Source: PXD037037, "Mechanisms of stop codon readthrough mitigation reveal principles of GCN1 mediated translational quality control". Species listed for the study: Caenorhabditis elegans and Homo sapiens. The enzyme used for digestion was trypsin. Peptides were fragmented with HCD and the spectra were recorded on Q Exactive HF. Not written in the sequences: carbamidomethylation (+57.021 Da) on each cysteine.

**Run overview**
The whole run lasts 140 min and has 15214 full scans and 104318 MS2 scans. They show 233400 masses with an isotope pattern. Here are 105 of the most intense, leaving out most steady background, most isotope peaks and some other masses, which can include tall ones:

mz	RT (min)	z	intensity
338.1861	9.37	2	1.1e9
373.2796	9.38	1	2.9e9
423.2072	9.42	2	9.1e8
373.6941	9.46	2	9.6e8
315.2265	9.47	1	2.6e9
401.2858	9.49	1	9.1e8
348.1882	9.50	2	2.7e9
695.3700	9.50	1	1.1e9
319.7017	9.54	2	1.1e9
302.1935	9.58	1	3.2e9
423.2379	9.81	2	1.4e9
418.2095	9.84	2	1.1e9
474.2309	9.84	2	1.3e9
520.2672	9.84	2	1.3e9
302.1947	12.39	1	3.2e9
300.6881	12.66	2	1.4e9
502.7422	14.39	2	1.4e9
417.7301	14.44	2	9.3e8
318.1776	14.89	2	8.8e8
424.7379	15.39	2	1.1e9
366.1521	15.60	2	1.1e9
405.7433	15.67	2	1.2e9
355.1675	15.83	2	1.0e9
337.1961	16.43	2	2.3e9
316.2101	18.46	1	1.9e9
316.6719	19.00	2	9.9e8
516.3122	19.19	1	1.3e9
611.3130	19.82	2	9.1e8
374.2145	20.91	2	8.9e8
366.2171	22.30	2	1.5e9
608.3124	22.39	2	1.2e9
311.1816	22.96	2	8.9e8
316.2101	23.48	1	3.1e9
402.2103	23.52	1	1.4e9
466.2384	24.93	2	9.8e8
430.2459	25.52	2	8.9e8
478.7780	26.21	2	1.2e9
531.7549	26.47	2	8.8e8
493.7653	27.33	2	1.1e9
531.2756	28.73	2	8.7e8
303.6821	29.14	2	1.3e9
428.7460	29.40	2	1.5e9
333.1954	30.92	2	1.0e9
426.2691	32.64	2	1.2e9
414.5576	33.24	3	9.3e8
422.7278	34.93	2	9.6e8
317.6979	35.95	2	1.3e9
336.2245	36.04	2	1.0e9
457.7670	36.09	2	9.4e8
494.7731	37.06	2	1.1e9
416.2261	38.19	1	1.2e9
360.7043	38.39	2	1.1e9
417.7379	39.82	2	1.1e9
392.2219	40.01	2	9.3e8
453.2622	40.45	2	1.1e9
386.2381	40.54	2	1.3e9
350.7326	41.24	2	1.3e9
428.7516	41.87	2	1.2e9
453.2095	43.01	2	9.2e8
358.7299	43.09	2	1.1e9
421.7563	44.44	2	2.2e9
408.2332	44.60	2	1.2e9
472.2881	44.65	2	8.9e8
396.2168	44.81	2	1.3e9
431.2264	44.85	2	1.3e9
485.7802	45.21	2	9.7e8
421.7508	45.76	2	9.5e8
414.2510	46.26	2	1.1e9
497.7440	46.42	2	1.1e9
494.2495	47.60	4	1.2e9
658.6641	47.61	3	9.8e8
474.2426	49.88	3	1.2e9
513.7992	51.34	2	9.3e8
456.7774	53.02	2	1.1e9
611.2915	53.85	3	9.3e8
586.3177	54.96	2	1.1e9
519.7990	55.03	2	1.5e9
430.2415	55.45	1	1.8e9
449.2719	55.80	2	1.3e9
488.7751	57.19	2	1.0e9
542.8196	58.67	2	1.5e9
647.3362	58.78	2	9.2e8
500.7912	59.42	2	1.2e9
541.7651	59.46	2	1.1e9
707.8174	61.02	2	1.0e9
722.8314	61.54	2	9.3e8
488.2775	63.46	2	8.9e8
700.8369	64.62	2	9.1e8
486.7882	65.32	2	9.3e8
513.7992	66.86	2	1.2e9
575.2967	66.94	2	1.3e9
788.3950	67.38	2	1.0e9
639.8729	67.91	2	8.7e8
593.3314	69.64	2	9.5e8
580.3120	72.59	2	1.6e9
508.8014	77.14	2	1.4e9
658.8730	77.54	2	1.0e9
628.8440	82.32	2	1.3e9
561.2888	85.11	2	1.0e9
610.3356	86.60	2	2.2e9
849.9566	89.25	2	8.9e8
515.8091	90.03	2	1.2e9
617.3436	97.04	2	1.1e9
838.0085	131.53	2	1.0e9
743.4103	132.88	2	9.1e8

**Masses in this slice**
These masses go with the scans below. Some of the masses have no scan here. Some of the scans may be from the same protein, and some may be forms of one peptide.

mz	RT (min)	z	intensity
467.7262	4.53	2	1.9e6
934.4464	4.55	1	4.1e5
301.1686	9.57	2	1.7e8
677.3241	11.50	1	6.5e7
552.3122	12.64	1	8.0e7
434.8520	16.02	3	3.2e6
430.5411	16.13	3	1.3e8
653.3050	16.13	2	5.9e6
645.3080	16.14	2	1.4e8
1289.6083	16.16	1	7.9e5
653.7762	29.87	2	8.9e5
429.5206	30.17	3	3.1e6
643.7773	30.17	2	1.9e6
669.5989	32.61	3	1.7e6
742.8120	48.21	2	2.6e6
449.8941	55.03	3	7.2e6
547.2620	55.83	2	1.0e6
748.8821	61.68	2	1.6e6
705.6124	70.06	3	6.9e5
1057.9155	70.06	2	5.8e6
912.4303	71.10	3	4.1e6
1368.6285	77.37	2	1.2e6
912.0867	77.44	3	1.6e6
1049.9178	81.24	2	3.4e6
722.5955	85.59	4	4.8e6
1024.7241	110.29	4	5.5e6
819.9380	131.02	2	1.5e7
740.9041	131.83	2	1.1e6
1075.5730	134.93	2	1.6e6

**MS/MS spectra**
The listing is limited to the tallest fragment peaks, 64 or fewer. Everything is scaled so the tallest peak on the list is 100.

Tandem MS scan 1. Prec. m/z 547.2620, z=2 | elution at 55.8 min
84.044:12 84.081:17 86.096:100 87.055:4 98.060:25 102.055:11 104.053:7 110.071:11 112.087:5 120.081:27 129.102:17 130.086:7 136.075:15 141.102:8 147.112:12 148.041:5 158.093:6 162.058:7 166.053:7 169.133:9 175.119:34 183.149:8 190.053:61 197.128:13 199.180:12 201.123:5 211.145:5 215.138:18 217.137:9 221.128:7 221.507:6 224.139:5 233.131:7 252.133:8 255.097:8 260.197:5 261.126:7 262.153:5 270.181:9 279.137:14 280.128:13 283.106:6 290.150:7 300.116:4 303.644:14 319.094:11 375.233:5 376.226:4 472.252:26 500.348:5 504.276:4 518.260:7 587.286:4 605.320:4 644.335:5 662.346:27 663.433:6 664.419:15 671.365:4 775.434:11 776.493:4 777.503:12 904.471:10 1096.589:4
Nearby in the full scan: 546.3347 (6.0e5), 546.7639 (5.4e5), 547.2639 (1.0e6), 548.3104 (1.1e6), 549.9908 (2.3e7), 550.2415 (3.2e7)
Candidate peptides:
#1 [Acetyl]-M[Oxidation]EIGTEISR | high
Peak labels: {"175.12": "y1 +R", "262.15": "y2 +S", "375.23": "y3 +I", "504.28": "y4 +E", "605.32": "y5 +T", "662.35": "y6 +G", "775.43": "y7 +I", "904.47": "y8 +E", "190.05": "b1 +[Acetyl]-M[Oxidation]", "319.09": "b2 +E", "158.09": "y1-NH3", "644.34": "y6-H2O", "255.10": "b2-CH4SO", "162.06": "a1", "84.04": "Imm-E-H2O", "86.10": "Imm-L/I", "102.06": "Imm-E", "104.05": "Imm-M", "112.09": "Imm-R-NH3"}

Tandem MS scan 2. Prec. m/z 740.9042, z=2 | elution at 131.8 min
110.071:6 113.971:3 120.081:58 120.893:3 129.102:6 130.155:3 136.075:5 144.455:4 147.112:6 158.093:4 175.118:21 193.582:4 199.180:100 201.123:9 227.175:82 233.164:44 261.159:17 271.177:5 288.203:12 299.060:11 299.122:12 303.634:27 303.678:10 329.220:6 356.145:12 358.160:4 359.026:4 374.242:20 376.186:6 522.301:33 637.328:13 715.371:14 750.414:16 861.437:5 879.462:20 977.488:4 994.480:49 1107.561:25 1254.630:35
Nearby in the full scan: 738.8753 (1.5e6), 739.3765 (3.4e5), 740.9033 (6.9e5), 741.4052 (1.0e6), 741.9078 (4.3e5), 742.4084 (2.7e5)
Candidate peptides:
#1 IIFIDEIDSFLR | high
Peak labels: {"175.12": "y1 +R", "288.20": "y2 +L", "522.30": "y4 +SF", "637.33": "y5 +D", "750.41": "y6 +I", "879.46": "y7 +E", "994.48": "y8 +D", "1107.56": "y9 +I", "1254.63": "y10 +F", "227.18": "b2 +II", "374.24": "b3 +F", "158.09": "y1-NH3", "271.18": "y2-NH3", "861.44": "y7-H2O", "199.18": "a2", "233.16": "int. IF-CO", "261.16": "int. IF", "358.16": "int. IDE", "376.19": "int. FID", "120.08": "Imm-F"}

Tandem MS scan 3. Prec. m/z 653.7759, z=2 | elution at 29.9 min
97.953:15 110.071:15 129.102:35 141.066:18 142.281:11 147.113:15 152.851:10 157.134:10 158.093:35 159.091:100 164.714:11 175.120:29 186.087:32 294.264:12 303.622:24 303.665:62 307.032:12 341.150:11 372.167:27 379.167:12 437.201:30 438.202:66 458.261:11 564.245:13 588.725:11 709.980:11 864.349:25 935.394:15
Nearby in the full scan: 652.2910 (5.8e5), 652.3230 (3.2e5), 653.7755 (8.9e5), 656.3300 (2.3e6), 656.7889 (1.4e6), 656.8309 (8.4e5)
Candidate peptides:
#1 NAWADNAN[Deamidated]ACAK | low
#2 NAWADN[Deamidated]ANACAK | very low
Same sequence; the site is what is uncertain.
Peak labels (best match): {"147.11": "y1 +K", "564.25": "y5", "864.35": "y8 +DNA", "935.39": "y9 +A", "186.09": "b2 +NA", "372.17": "b3 +W", "129.10": "y1-H2O", "158.09": "a2", "159.09": "Imm-W"}

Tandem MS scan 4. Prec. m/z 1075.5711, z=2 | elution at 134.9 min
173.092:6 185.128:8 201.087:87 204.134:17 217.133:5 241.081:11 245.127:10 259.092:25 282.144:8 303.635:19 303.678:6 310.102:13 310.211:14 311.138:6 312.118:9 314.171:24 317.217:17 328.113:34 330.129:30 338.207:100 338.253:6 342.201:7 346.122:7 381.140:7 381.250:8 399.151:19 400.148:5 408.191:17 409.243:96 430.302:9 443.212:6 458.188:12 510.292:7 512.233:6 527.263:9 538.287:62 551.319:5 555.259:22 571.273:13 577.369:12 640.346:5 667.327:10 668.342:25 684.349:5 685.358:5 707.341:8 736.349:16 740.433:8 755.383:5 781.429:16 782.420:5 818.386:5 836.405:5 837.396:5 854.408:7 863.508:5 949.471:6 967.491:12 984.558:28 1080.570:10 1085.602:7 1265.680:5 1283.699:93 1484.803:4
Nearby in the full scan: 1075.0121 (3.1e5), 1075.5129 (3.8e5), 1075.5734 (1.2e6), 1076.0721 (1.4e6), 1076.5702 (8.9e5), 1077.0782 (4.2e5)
Candidate peptides:
#1 [Gln->pyro-Glu]-QLLAEESLPTTPFYFILGK | high
Peak labels: {"204.13": "y2 +GK", "317.22": "y3 +L", "430.30": "y4 +I", "577.37": "y5 +F", "740.43": "y6 +Y", "984.56": "y8 +PF", "1085.60": "y9 +T", "1283.70": "y11 +PT", "338.21": "b3 +[Gln->pyro-Glu]-QLL", "409.24": "b4 +A", "538.29": "b5 +E", "667.33": "b6 +E", "1265.68": "y11-H2O", "736.35": "b7-H2O", "310.21": "a3", "381.25": "a4", "510.29": "a5", "173.09": "int. AE-CO", "185.13": "int. LA", "201.09": "int. AE", "217.13": "int. PF-CO", "241.08": "int. EE-H2O", "245.13": "int. PF", "259.09": "int. EE", "311.14": "int. FY", "312.12": "int. AEE-H2O", "314.17": "int. LAE", "328.11": "int. EES-H2O", "330.13": "int. AEE", "346.12": "int. EES", "408.19": "int. PFY", "443.21": "int. LAEE", "555.26": "int. PFYF", "668.34": "int. PFYFI", "707.34": "int. PTTPFY", "781.43": "int. PFYFIL"}

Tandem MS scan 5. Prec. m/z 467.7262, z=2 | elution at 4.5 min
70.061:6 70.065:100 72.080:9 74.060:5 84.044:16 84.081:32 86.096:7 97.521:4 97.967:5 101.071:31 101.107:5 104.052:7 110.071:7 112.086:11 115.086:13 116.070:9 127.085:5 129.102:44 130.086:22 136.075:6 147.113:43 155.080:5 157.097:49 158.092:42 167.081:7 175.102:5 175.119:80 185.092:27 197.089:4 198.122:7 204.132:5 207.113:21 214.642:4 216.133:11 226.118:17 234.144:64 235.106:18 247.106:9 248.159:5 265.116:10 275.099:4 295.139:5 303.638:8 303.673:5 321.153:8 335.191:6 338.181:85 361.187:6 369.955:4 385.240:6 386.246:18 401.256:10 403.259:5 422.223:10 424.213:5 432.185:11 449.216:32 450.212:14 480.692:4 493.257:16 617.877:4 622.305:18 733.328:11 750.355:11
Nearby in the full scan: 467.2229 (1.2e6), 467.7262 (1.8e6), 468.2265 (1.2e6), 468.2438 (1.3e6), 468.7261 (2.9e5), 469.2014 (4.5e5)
Candidate peptides:
#1 SPQEASSTK | high
Peak labels: {"147.11": "y1 +K", "248.16": "y2 +T", "335.19": "y3 +S", "422.22": "y4 +S", "493.26": "y5 +A", "622.31": "y6 +E", "750.36": "y7 +Q", "424.21": "y8++ +P", "185.09": "b2 +SP", "129.10": "y1-H2O", "130.09": "y1-NH3", "733.33": "y7-NH3", "167.08": "b2-H2O", "295.14": "b3-H2O", "157.10": "a2", "70.07": "Imm-P", "74.06": "Imm-T", "84.04": "Imm-E-H2O", "84.08": "Imm-K-NH3", "101.07": "Imm-Q", "101.11": "Imm-K"}

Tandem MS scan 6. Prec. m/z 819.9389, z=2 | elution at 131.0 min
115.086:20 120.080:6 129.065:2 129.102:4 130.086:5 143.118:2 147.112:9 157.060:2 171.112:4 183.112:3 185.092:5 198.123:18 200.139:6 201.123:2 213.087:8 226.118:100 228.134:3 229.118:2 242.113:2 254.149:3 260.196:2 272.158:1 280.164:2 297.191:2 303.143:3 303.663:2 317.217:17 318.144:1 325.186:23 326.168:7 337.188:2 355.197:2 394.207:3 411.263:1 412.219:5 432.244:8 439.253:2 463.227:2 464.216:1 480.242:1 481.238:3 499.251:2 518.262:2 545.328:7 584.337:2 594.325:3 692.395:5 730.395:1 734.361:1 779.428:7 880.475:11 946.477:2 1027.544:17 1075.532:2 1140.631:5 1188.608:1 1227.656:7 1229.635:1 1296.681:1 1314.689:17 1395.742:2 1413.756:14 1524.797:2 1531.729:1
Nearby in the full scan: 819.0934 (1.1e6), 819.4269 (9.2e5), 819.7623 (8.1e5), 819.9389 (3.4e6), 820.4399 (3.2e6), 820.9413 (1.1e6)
Candidate peptides:
#1 PQVSSIFTSFLDGLK | high
Peak labels: {"147.11": "y1 +K", "260.20": "y2 +L", "317.22": "y3 +G", "432.24": "y4 +D", "545.33": "y5 +L", "692.40": "y6 +F", "779.43": "y7 +S", "880.48": "y8 +T", "1027.54": "y9 +F", "1140.63": "y10 +I", "1227.66": "y11 +S", "1314.69": "y12 +S", "1413.76": "y13 +V", "226.12": "b2 +PQ", "325.19": "b3 +V", "412.22": "b4 +S", "499.25": "b5 +S", "129.10": "y1-H2O", "130.09": "y1-NH3", "1296.68": "y12-H2O", "1395.74": "y13-H2O", "1524.80": "y14-NH3", "394.21": "b4-H2O", "481.24": "b5-H2O", "594.33": "b6-H2O", "198.12": "a2", "297.19": "a3", "143.12": "int. GL-CO", "171.11": "int. GL", "183.11": "int. SI-H2O", "200.14": "int. QV-CO", "201.12": "int. SI", "228.13": "int. QV", "229.12": "int. LD", "120.08": "Imm-F"}

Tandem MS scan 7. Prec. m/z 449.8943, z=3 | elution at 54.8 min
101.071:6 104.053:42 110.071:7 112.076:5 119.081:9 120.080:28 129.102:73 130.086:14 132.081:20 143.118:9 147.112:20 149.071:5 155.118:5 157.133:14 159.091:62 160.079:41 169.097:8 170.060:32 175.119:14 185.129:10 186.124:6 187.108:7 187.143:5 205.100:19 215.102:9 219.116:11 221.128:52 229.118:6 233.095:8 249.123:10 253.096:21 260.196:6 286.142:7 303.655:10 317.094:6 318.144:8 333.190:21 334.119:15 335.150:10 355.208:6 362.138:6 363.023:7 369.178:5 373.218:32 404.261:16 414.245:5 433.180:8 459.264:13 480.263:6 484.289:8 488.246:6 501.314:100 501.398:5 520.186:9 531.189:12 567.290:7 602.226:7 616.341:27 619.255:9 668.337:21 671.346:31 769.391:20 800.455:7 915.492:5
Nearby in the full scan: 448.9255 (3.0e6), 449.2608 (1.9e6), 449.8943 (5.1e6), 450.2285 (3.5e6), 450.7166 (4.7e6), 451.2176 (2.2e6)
Candidate peptides:
#1 WM[Oxidation]VDAIDPTRK | high
Peak labels: {"147.11": "y1 +K", "404.26": "y3 +TR", "501.31": "y4 +P", "616.34": "y5 +D", "800.46": "y7 +AI", "915.49": "y8 +D", "334.12": "b2 +WM[Oxidation]", "619.26": "b5 +VDA", "129.10": "y1-H2O", "130.09": "y1-NH3", "484.29": "y4-NH3", "355.21": "int. PTR", "362.14": "int. M[Oxidation]VD", "104.05": "Imm-M", "159.09": "Imm-W"}
Probable co-eluting peptide: MTTSFWK/2 at m/z 450.72, with b2 233.10, y2 333.19, y3 480.26, y4 567.29, y5 668.34, y6 769.39

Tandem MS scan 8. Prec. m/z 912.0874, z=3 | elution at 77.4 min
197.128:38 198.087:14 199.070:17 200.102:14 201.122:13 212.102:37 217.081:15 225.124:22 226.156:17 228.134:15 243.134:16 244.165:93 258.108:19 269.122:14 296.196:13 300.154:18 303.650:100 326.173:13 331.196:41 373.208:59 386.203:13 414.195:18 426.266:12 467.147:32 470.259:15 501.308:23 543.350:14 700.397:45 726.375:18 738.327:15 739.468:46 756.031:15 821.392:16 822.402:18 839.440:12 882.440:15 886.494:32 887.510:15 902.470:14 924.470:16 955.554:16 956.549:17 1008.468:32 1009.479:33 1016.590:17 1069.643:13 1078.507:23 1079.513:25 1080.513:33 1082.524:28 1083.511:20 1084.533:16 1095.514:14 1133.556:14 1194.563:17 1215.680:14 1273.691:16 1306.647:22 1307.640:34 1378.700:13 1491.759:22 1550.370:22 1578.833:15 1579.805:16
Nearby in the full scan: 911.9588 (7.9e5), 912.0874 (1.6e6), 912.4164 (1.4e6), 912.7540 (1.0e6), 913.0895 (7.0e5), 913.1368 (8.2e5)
Candidate peptides:
#1 [Gln->pyro-Glu]-QLEDPNGSFSNAEM[Oxidation]SELSVAQKPEK | fairly high
Peak labels: {"373.21": "y3 +PEK", "501.31": "y4 +K", "700.40": "y6 +AQ", "886.49": "y8 +SV", "1215.68": "y11 +SEL", "1491.76": "y13 +EM[Oxidation]", "882.44": "y16++ +SNA", "1133.56": "y21++", "225.12": "b2 +[Gln->pyro-Glu]-QL", "197.13": "a2", "326.17": "a3"}

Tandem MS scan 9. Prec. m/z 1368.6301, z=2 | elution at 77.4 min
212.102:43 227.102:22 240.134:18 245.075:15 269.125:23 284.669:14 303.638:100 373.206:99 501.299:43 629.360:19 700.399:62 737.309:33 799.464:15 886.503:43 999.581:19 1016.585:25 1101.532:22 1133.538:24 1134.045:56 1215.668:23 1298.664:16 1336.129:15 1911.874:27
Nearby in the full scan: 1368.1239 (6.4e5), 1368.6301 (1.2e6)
Relative to scan 8, this peptide measures about 2.01 Da heavier. The peaks in common include scan 8's y3, y4, y6, y8 and y11.
Candidate peptides:
#1 QLEDPN[Deamidated]GSFSNAEMSELSVAQKPEK | low
#2 QLEDPNGSFSN[Deamidated]AEMSELSVAQKPEK | very low
Peak labels (best match): {"373.21": "y3 +PEK", "501.30": "y4 +K", "629.36": "y5 +Q", "700.40": "y6 +A", "799.46": "y7 +V", "886.50": "y8 +S", "999.58": "y9 +L", "1215.67": "y11 +SE", "737.31": "b7-H2O", "227.10": "int. PE", "245.08": "int. ED"}

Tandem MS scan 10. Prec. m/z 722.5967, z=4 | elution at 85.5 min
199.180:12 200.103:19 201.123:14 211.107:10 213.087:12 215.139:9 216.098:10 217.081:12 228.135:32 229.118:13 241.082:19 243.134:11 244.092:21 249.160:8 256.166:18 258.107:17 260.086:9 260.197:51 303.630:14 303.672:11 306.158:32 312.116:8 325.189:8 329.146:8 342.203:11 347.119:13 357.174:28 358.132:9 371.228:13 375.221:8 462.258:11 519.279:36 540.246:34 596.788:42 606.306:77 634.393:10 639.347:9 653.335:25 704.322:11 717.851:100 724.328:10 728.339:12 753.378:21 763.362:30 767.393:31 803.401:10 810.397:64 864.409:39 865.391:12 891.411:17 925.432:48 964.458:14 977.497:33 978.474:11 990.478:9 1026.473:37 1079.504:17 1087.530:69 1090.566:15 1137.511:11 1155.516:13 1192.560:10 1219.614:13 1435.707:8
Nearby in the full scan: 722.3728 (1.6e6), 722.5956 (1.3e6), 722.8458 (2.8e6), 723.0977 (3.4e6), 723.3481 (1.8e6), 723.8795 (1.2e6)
Candidate peptides:
#1 NENVDRHVDLLEVAQETDGFSGSDLK | high
Peak labels: {"260.20": "y2 +LK", "375.22": "y3 +D", "462.26": "y4 +S", "519.28": "y5 +G", "606.31": "y6 +S", "753.38": "y7 +F", "810.40": "y8 +G", "925.43": "y9 +D", "1026.47": "y10 +T", "1155.52": "y11 +E", "244.09": "b2 +NE", "358.13": "b3 +N", "728.34": "b6 +VDR", "865.39": "b7 +H", "964.46": "b8 +V", "1079.50": "b9 +D", "540.25": "b9++", "1192.56": "b10 +L", "596.79": "b10++", "653.34": "b11++ +L", "717.85": "b12++ +E", "767.39": "b13++ +V", "1137.51": "y11-H2O", "216.10": "a2", "200.10": "int. AQ", "201.12": "int. DL-CO", "215.14": "int. LE-CO", "217.08": "int. TD", "229.12": "int. DL", "243.13": "int. LE", "258.11": "int. QE", "260.09": "int. GSD", "329.15": "int. NVD", "342.20": "int. DLL", "347.12": "int. SGSD"}

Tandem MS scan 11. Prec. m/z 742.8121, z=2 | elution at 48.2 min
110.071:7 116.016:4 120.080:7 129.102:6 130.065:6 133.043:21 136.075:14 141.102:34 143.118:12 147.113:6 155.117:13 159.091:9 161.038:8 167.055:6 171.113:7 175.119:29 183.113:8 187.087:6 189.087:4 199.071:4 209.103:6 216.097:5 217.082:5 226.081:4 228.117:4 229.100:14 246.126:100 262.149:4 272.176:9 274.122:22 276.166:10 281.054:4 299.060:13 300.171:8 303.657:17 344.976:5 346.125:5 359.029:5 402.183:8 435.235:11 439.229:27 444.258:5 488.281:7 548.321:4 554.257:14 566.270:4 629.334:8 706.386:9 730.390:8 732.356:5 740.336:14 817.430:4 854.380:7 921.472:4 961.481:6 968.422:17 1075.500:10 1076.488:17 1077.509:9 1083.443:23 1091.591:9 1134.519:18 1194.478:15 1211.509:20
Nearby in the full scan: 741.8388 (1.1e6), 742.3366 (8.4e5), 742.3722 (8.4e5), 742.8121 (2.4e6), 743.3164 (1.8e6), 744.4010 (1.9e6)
Candidate peptides:
#1 CLQDNNWDYTR | high
Peak labels: {"175.12": "y1 +R", "276.17": "y2 +T", "439.23": "y3 +Y", "554.26": "y4 +D", "740.34": "y5 +W", "854.38": "y6 +N", "968.42": "y7 +N", "1083.44": "y8 +D", "1211.51": "y9 +Q", "274.12": "b2 +CL", "402.18": "b3 +Q", "1194.48": "y9-NH3", "133.04": "a1", "246.13": "a2", "136.08": "Imm-Y", "159.09": "Imm-W"}

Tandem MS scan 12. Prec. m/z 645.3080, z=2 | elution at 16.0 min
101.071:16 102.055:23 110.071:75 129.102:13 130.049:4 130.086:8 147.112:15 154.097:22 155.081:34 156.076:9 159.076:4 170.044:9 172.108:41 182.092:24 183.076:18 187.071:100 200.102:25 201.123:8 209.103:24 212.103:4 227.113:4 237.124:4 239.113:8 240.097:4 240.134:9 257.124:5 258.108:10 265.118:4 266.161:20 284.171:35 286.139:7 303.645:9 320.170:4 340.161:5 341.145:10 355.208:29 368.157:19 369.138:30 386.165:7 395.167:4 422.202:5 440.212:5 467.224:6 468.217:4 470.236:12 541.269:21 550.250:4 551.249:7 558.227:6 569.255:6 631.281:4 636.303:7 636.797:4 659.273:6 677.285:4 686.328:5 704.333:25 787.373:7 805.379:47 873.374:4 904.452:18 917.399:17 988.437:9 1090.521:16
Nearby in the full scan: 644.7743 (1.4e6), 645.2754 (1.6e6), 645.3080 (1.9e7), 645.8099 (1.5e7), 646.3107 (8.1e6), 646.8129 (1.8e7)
Candidate peptides:
#1 QAGEVTYADAHK | high
Peak labels: {"147.11": "y1 +K", "284.17": "y2 +H", "355.21": "y3 +A", "470.24": "y4 +D", "541.27": "y5 +A", "704.33": "y6 +Y", "805.38": "y7 +T", "904.45": "y8 +V", "1090.52": "y10 +GE", "200.10": "b2 +QA", "257.12": "b3 +G", "386.17": "b4 +E", "129.10": "y1-H2O", "130.09": "y1-NH3", "266.16": "y2-H2O", "686.33": "y6-H2O", "787.37": "y7-H2O", "182.09": "b2-H2O", "183.08": "b2-NH3", "239.11": "b3-H2O", "240.10": "b3-NH3", "368.16": "b4-H2O", "369.14": "b4-NH3", "467.22": "b5-H2O", "569.26": "b6-NH3", "917.40": "b9-H2O", "988.44": "b10-H2O", "101.07": "a1", "172.11": "a2", "636.30": "parent-H2O++", "636.80": "parent-NH3++", "159.08": "int. GE-CO", "187.07": "int. GE", "201.12": "int. VT", "209.10": "int. AH", "237.12": "int. TY-CO", "258.11": "int. AGE", "265.12": "int. TY", "286.14": "int. GEV", "395.17": "int. ADAH", "102.06": "Imm-E", "110.07": "Imm-H"}

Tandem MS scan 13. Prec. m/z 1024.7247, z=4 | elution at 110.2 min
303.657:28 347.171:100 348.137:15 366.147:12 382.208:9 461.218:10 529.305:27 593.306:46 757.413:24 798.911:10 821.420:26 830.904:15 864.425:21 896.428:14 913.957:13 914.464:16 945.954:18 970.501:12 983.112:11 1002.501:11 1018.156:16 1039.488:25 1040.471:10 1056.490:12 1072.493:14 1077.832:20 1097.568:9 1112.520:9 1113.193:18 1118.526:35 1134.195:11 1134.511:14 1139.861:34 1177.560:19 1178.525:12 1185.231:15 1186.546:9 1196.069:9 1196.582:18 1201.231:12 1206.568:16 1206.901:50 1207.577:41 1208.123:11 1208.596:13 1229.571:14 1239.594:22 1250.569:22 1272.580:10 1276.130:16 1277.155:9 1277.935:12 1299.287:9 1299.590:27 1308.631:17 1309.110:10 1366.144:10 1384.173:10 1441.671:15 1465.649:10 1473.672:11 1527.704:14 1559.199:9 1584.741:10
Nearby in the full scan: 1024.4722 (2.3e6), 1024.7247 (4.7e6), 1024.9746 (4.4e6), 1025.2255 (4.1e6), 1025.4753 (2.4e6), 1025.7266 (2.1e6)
Candidate peptides:
#1 AQFMSLWDGLDTDHSCQVIVMGATNRPQDLDSAIM[Oxidation]R picked at isotope +1 | fairly high
Peak labels: {"593.31": "y5", "821.42": "y7 +LD", "830.90": "y15++", "896.43": "y16++ +M", "945.95": "y17++ +V", "1002.50": "y18++ +I", "1196.07": "y21++ +CQV", "1239.59": "y22++ +S", "1473.67": "y26++", "1039.49": "y28+++ +GL", "1077.83": "y29+++ +D", "1139.86": "y30+++ +W", "1177.56": "y31+++ +L", "1206.57": "y32+++ +S", "1299.29": "y34+++ +FM", "347.17": "b3 +AQF", "529.31": "y5-CH4SO", "798.91": "y15-CH4SO++", "864.43": "y16-CH4SO++", "913.96": "y17-CH4SO++", "970.50": "y18-CH4SO++", "1299.59": "y23-NH3++", "1441.67": "y26-CH4SO++", "348.14": "int. FMS-H2O", "366.15": "int. FMS", "914.46": "y17-CH4SO++ 13C", "1206.90": "y32+++ 13C"}

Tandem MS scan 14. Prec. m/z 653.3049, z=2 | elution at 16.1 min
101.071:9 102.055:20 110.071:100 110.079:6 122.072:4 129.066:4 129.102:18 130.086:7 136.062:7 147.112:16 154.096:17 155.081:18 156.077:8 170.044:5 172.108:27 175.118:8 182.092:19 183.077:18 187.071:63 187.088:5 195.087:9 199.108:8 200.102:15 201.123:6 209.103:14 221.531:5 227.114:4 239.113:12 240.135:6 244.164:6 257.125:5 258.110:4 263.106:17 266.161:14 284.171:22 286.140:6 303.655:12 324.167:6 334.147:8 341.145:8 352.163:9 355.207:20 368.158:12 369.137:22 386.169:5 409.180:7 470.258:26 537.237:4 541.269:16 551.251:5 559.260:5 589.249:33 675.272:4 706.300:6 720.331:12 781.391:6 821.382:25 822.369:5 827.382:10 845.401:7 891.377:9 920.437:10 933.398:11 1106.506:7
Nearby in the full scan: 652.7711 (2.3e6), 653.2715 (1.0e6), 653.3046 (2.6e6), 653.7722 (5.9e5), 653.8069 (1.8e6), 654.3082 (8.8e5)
Candidate peptides: no reliable match

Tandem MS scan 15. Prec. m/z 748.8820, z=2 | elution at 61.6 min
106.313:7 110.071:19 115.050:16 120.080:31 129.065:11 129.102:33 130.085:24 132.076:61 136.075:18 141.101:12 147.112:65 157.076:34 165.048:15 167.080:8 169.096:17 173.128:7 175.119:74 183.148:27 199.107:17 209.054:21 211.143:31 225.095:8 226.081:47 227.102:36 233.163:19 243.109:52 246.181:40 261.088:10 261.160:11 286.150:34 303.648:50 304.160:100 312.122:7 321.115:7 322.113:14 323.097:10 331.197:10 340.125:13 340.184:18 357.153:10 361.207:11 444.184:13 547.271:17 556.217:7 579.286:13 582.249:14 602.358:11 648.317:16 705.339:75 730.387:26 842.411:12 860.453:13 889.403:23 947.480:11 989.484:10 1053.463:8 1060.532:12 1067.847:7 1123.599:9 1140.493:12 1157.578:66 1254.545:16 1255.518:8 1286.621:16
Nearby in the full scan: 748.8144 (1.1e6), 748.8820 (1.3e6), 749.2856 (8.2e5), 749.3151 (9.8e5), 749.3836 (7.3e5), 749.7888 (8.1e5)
Candidate peptides:
#1 LPEPAEEESQVLR | high
Peak labels: {"175.12": "y1 +R", "602.36": "y5", "860.45": "y7 +EE", "989.48": "y8 +E", "1060.53": "y9 +A", "1157.58": "y10 +P", "579.29": "y10++", "1286.62": "y11 +E", "211.14": "b2 +LP", "340.18": "b3 +E", "183.15": "a2"}

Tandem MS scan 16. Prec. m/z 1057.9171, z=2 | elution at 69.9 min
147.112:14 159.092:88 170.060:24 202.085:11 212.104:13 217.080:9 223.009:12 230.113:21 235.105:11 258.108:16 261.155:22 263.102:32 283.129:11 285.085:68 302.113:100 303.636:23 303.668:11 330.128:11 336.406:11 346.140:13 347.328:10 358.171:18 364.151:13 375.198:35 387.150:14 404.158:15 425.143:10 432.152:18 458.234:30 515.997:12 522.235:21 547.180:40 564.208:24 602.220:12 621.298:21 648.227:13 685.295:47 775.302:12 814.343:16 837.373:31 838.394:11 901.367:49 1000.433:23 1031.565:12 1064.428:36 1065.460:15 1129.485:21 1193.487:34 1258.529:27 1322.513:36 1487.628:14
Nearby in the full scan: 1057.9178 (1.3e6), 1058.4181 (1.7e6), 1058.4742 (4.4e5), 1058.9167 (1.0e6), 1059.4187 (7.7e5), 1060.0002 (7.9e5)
Candidate peptides:
#1 WDFDTQEEYSEYM[Oxidation]NNK | high
Peak labels: {"147.11": "y1 +K", "261.16": "y2 +N", "375.20": "y3 +N", "522.24": "y4 +M[Oxidation]", "685.30": "y5 +Y", "814.34": "y6 +E", "901.37": "y7 +S", "1064.43": "y8 +Y", "1193.49": "y9 +E", "1322.51": "y10 +E", "302.11": "b2 +WD", "564.21": "b4 +FD", "358.17": "y3-NH3", "458.23": "y4-CH4SO", "621.30": "y5-CH4SO", "837.37": "y7-CH4SO", "1000.43": "y8-CH4SO", "1487.63": "y12-CH4SO", "775.30": "b6-H2O", "212.10": "int. TQ-H2O", "217.08": "int. DT", "230.11": "int. TQ", "235.11": "int. DF-CO", "258.11": "int. QE", "263.10": "int. DF", "346.14": "int. FDT-H2O", "364.15": "int. FDT", "387.15": "int. QEE", "159.09": "Imm-W"}

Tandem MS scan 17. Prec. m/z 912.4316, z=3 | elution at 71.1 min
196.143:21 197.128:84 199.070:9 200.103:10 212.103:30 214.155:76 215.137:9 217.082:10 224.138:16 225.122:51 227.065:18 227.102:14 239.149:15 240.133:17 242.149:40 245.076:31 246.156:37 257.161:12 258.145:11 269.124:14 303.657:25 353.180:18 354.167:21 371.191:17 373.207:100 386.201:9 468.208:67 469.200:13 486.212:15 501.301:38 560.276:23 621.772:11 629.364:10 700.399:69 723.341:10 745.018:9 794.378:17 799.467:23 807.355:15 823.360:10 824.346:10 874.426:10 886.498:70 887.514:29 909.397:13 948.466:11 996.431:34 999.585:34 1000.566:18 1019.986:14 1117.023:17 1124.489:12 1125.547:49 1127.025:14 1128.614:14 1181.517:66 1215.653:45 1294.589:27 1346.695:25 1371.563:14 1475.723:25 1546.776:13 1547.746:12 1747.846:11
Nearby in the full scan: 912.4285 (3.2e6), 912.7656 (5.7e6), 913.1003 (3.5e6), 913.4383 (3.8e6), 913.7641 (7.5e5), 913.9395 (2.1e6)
Against scan 8, this peptide measures about 1.03 Da heavier. The peaks in common include that scan's y3, y4, y6 and y8.
Candidate peptides:
#1 QLEDPNGSFSNAEMSELSVAQKPEK | high
Peak labels: {"373.21": "y3 +PEK", "501.30": "y4 +K", "629.36": "y5 +Q", "700.40": "y6 +A", "799.47": "y7 +V", "886.50": "y8 +S", "999.59": "y9 +L", "1128.61": "y10 +E", "1215.65": "y11 +S", "1346.70": "y12 +M", "1475.72": "y13 +E", "1546.78": "y14 +A", "1747.85": "y16 +SN", "874.43": "y16++", "1019.99": "y19++ +GSF", "1125.55": "y21++ +PN", "242.15": "b2 +QL", "371.19": "b3 +E", "486.21": "b4 +D", "258.15": "y2-H2O", "1117.02": "y21-NH3++", "224.14": "b2-H2O", "225.12": "b2-NH3", "353.18": "b3-H2O", "354.17": "b3-NH3", "468.21": "b4-H2O", "823.36": "b8-H2O", "824.35": "b8-NH3", "1371.56": "b13-H2O", "214.16": "a2", "199.07": "int. SE-H2O", "200.10": "int. AQ", "212.10": "int. PN", "217.08": "int. SE", "227.07": "int. ED-H2O", "227.10": "int. PE", "245.08": "int. ED", "257.16": "int. QK", "269.12": "int. PNG", "386.20": "int. SVAQ"}

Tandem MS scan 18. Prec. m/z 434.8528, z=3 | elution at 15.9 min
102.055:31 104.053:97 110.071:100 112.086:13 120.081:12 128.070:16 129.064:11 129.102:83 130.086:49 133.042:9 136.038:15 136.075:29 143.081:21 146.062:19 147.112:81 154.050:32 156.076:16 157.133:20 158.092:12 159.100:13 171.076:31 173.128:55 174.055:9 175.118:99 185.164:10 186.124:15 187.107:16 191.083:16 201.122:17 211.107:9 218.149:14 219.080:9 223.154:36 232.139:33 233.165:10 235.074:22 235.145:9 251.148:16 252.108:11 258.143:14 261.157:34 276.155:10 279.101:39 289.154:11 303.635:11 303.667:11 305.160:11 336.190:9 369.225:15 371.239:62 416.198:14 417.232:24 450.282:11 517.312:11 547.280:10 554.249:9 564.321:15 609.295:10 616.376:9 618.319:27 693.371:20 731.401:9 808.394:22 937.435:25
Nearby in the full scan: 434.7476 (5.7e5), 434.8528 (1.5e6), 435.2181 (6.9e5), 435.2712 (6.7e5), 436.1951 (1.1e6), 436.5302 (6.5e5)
Candidate peptides:
#1 M[Oxidation]SMEDENFRK | low
#2 MSM[Oxidation]EDENFRK | very low
Same sequence; the site is what is uncertain.
Peak labels (best match): {"147.11": "y1 +K", "450.28": "y3 +FR", "564.32": "y4 +N", "693.37": "y5 +E", "808.39": "y6 +D", "937.44": "y7 +E", "235.07": "b2 +M[Oxidation]S", "129.10": "y1-H2O", "130.09": "y1-NH3", "171.08": "b2-CH4SO", "102.06": "Imm-E", "104.05": "Imm-M", "112.09": "Imm-R-NH3", "120.08": "Imm-F"}

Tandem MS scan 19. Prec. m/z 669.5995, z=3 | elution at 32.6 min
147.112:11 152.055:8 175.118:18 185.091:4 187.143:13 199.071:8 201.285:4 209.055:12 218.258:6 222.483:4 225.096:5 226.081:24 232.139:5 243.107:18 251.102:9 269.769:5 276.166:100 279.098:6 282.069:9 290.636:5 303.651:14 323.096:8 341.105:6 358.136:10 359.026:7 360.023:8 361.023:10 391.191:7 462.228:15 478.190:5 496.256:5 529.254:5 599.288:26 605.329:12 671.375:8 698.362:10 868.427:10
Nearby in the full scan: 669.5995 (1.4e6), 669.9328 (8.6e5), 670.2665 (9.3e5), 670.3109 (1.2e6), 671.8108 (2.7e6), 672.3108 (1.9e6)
Candidate peptides:
#1 NQDYYDM[Oxidation]ESM[Oxidation]VHADTR | high
Peak labels: {"175.12": "y1 +R", "276.17": "y2 +T", "391.19": "y3 +D", "462.23": "y4 +A", "599.29": "y5 +H", "698.36": "y6 +V", "243.11": "b2 +NQ", "358.14": "b3 +D", "868.43": "y8-CH4SO", "225.10": "b2-H2O", "226.08": "b2-NH3", "341.11": "b3-NH3", "251.10": "int. DY-CO", "279.10": "int. DY"}

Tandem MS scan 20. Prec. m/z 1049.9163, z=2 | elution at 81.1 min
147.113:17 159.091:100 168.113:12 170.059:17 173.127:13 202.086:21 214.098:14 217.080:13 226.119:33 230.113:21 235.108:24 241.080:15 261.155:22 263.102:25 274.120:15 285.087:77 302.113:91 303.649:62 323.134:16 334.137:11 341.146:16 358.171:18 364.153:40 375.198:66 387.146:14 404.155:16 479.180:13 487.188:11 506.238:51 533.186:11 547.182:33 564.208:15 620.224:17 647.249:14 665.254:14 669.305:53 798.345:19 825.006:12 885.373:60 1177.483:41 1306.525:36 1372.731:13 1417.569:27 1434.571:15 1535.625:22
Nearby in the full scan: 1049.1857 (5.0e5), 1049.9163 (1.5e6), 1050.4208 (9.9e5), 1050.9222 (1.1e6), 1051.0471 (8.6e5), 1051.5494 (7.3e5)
Compared with scan 16, the neutral mass is about 16.00 Da lighter. The peaks in common include that scan's b2, b4, y1, y2 and y3. Shifted by that mass: scan 16's y4 to 506.24, y5 to 669.31, y6 to 798.35, y7 to 885.37, y9 to 1177.48.
Candidate peptides:
#1 WDFDTQEEYSEYMNNK | high
Peak labels: {"147.11": "y1 +K", "261.16": "y2 +N", "375.20": "y3 +N", "506.24": "y4 +M", "669.31": "y5 +Y", "798.35": "y6 +E", "885.37": "y7 +S", "1177.48": "y9 +EY", "1306.53": "y10 +E", "1434.57": "y11 +Q", "1535.63": "y12 +T", "302.11": "b2 +WD", "564.21": "b4 +FD", "665.25": "b5 +T", "358.17": "y3-NH3", "1417.57": "y11-NH3", "647.25": "b5-H2O", "274.12": "a2", "217.08": "int. DT", "230.11": "int. TQ", "235.11": "int. DF-CO", "263.10": "int. DF", "479.18": "int. DFDT", "159.09": "Imm-W"}

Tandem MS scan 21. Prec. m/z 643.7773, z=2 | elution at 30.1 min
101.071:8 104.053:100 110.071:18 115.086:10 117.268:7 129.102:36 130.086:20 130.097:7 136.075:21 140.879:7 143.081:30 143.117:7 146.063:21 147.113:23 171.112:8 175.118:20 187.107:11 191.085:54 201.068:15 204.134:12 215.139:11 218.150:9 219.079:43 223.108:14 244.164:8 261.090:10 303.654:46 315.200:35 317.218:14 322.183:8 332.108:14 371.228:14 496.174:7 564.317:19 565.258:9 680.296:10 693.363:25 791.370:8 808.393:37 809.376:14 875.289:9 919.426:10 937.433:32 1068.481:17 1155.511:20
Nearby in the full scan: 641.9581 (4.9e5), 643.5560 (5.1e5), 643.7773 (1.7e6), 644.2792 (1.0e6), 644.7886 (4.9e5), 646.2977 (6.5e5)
Candidate peptides:
#1 MSMEDENFRK | high
Peak labels: {"147.11": "y1 +K", "564.32": "y4 +NFR", "693.36": "y5 +E", "808.39": "y6 +D", "937.43": "y7 +E", "1068.48": "y8 +M", "1155.51": "y9 +S", "219.08": "b2 +MS", "129.10": "y1-H2O", "130.09": "y1-NH3", "791.37": "y6-NH3", "919.43": "y7-H2O", "201.07": "b2-H2O", "332.11": "b3-H2O", "191.09": "a2", "261.09": "int. ME", "104.05": "Imm-M"}

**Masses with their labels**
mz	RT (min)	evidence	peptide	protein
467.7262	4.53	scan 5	SPQEASSTK	LIN28B
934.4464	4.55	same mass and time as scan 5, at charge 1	SPQEASSTK	LIN28B
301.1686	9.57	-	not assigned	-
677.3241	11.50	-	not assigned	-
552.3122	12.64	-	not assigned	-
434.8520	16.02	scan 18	M[Oxidation]SMEDENFRK (site uncertain)	ZC3H14
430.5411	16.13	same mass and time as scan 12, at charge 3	QAGEVTYADAHK	SRSF6 (or a close relative)
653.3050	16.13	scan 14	not assigned	-
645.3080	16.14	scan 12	QAGEVTYADAHK	SRSF6 (or a close relative)
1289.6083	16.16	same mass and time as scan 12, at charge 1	QAGEVTYADAHK	SRSF6 (or a close relative)
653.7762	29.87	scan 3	NAWADNAN[Deamidated]ACAK (uncertain)	SACM1L, if the peptide is right
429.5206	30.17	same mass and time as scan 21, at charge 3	MSMEDENFRK	ZC3H14
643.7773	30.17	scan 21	MSMEDENFRK	ZC3H14
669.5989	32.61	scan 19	NQDYYDM[Oxidation]ESM[Oxidation]VHADTR	a variant or close relative of ZC3H14
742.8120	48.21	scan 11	CLQDNNWDYTR	NXF1
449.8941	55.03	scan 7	WM[Oxidation]VDAIDPTRK	ATAD1
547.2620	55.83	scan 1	[Acetyl]-M[Oxidation]EIGTEISR	ZC3H14
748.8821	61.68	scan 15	LPEPAEEESQVLR	LIN28B
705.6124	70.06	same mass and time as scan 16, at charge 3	WDFDTQEEYSEYM[Oxidation]NNK	IK
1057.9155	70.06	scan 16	WDFDTQEEYSEYM[Oxidation]NNK	IK
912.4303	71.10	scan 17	QLEDPNGSFSNAEMSELSVAQKPEK	ZC3H14
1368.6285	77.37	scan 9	QLEDPN[Deamidated]GSFSNAEMSELSVAQKPEK (uncertain)	ZC3H14, if the peptide is right
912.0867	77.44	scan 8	[Gln->pyro-Glu]-QLEDPNGSFSNAEM[Oxidation]SELSVAQKPEK	ZC3H14
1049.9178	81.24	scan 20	WDFDTQEEYSEYMNNK	IK
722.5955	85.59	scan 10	NENVDRHVDLLEVAQETDGFSGSDLK	ATAD1
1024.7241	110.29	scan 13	AQFMSLWDGLDTDHSCQVIVMGATNRPQDLDSAIM[Oxidation]R picked at isotope +1	ATAD1
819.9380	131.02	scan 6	PQVSSIFTSFLDGLK	AGPS
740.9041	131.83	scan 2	IIFIDEIDSFLR	ATAD1 (or a close relative)
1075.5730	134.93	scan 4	[Gln->pyro-Glu]-QLLAEESLPTTPFYFILGK	WDR75

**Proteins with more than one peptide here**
- Scans 1, 8, 17, 18, 19 and 21: 4 peptides of Zinc finger CCCH domain-containing protein 14 (ZC3H14, Q6PJT7, Homo sapiens) or of its close relatives. Scan 9 may belong here too.
- Scans 2, 7, 10 and 13: 4 peptides of Outer mitochondrial transmembrane helix translocase (ATAD1, Q8NBU5, Homo sapiens). These scans cover residues 36-46, 188-199, 214-249 and 275-300 of its 361 residues. 1 of the peptides could also come from a close relative.
- Scans 5 and 15: 2 peptides of Protein lin-28 homolog B (LIN28B, Q6ZN17, Homo sapiens). These scans cover residues 17-29 and 221-229 of its 250 residues.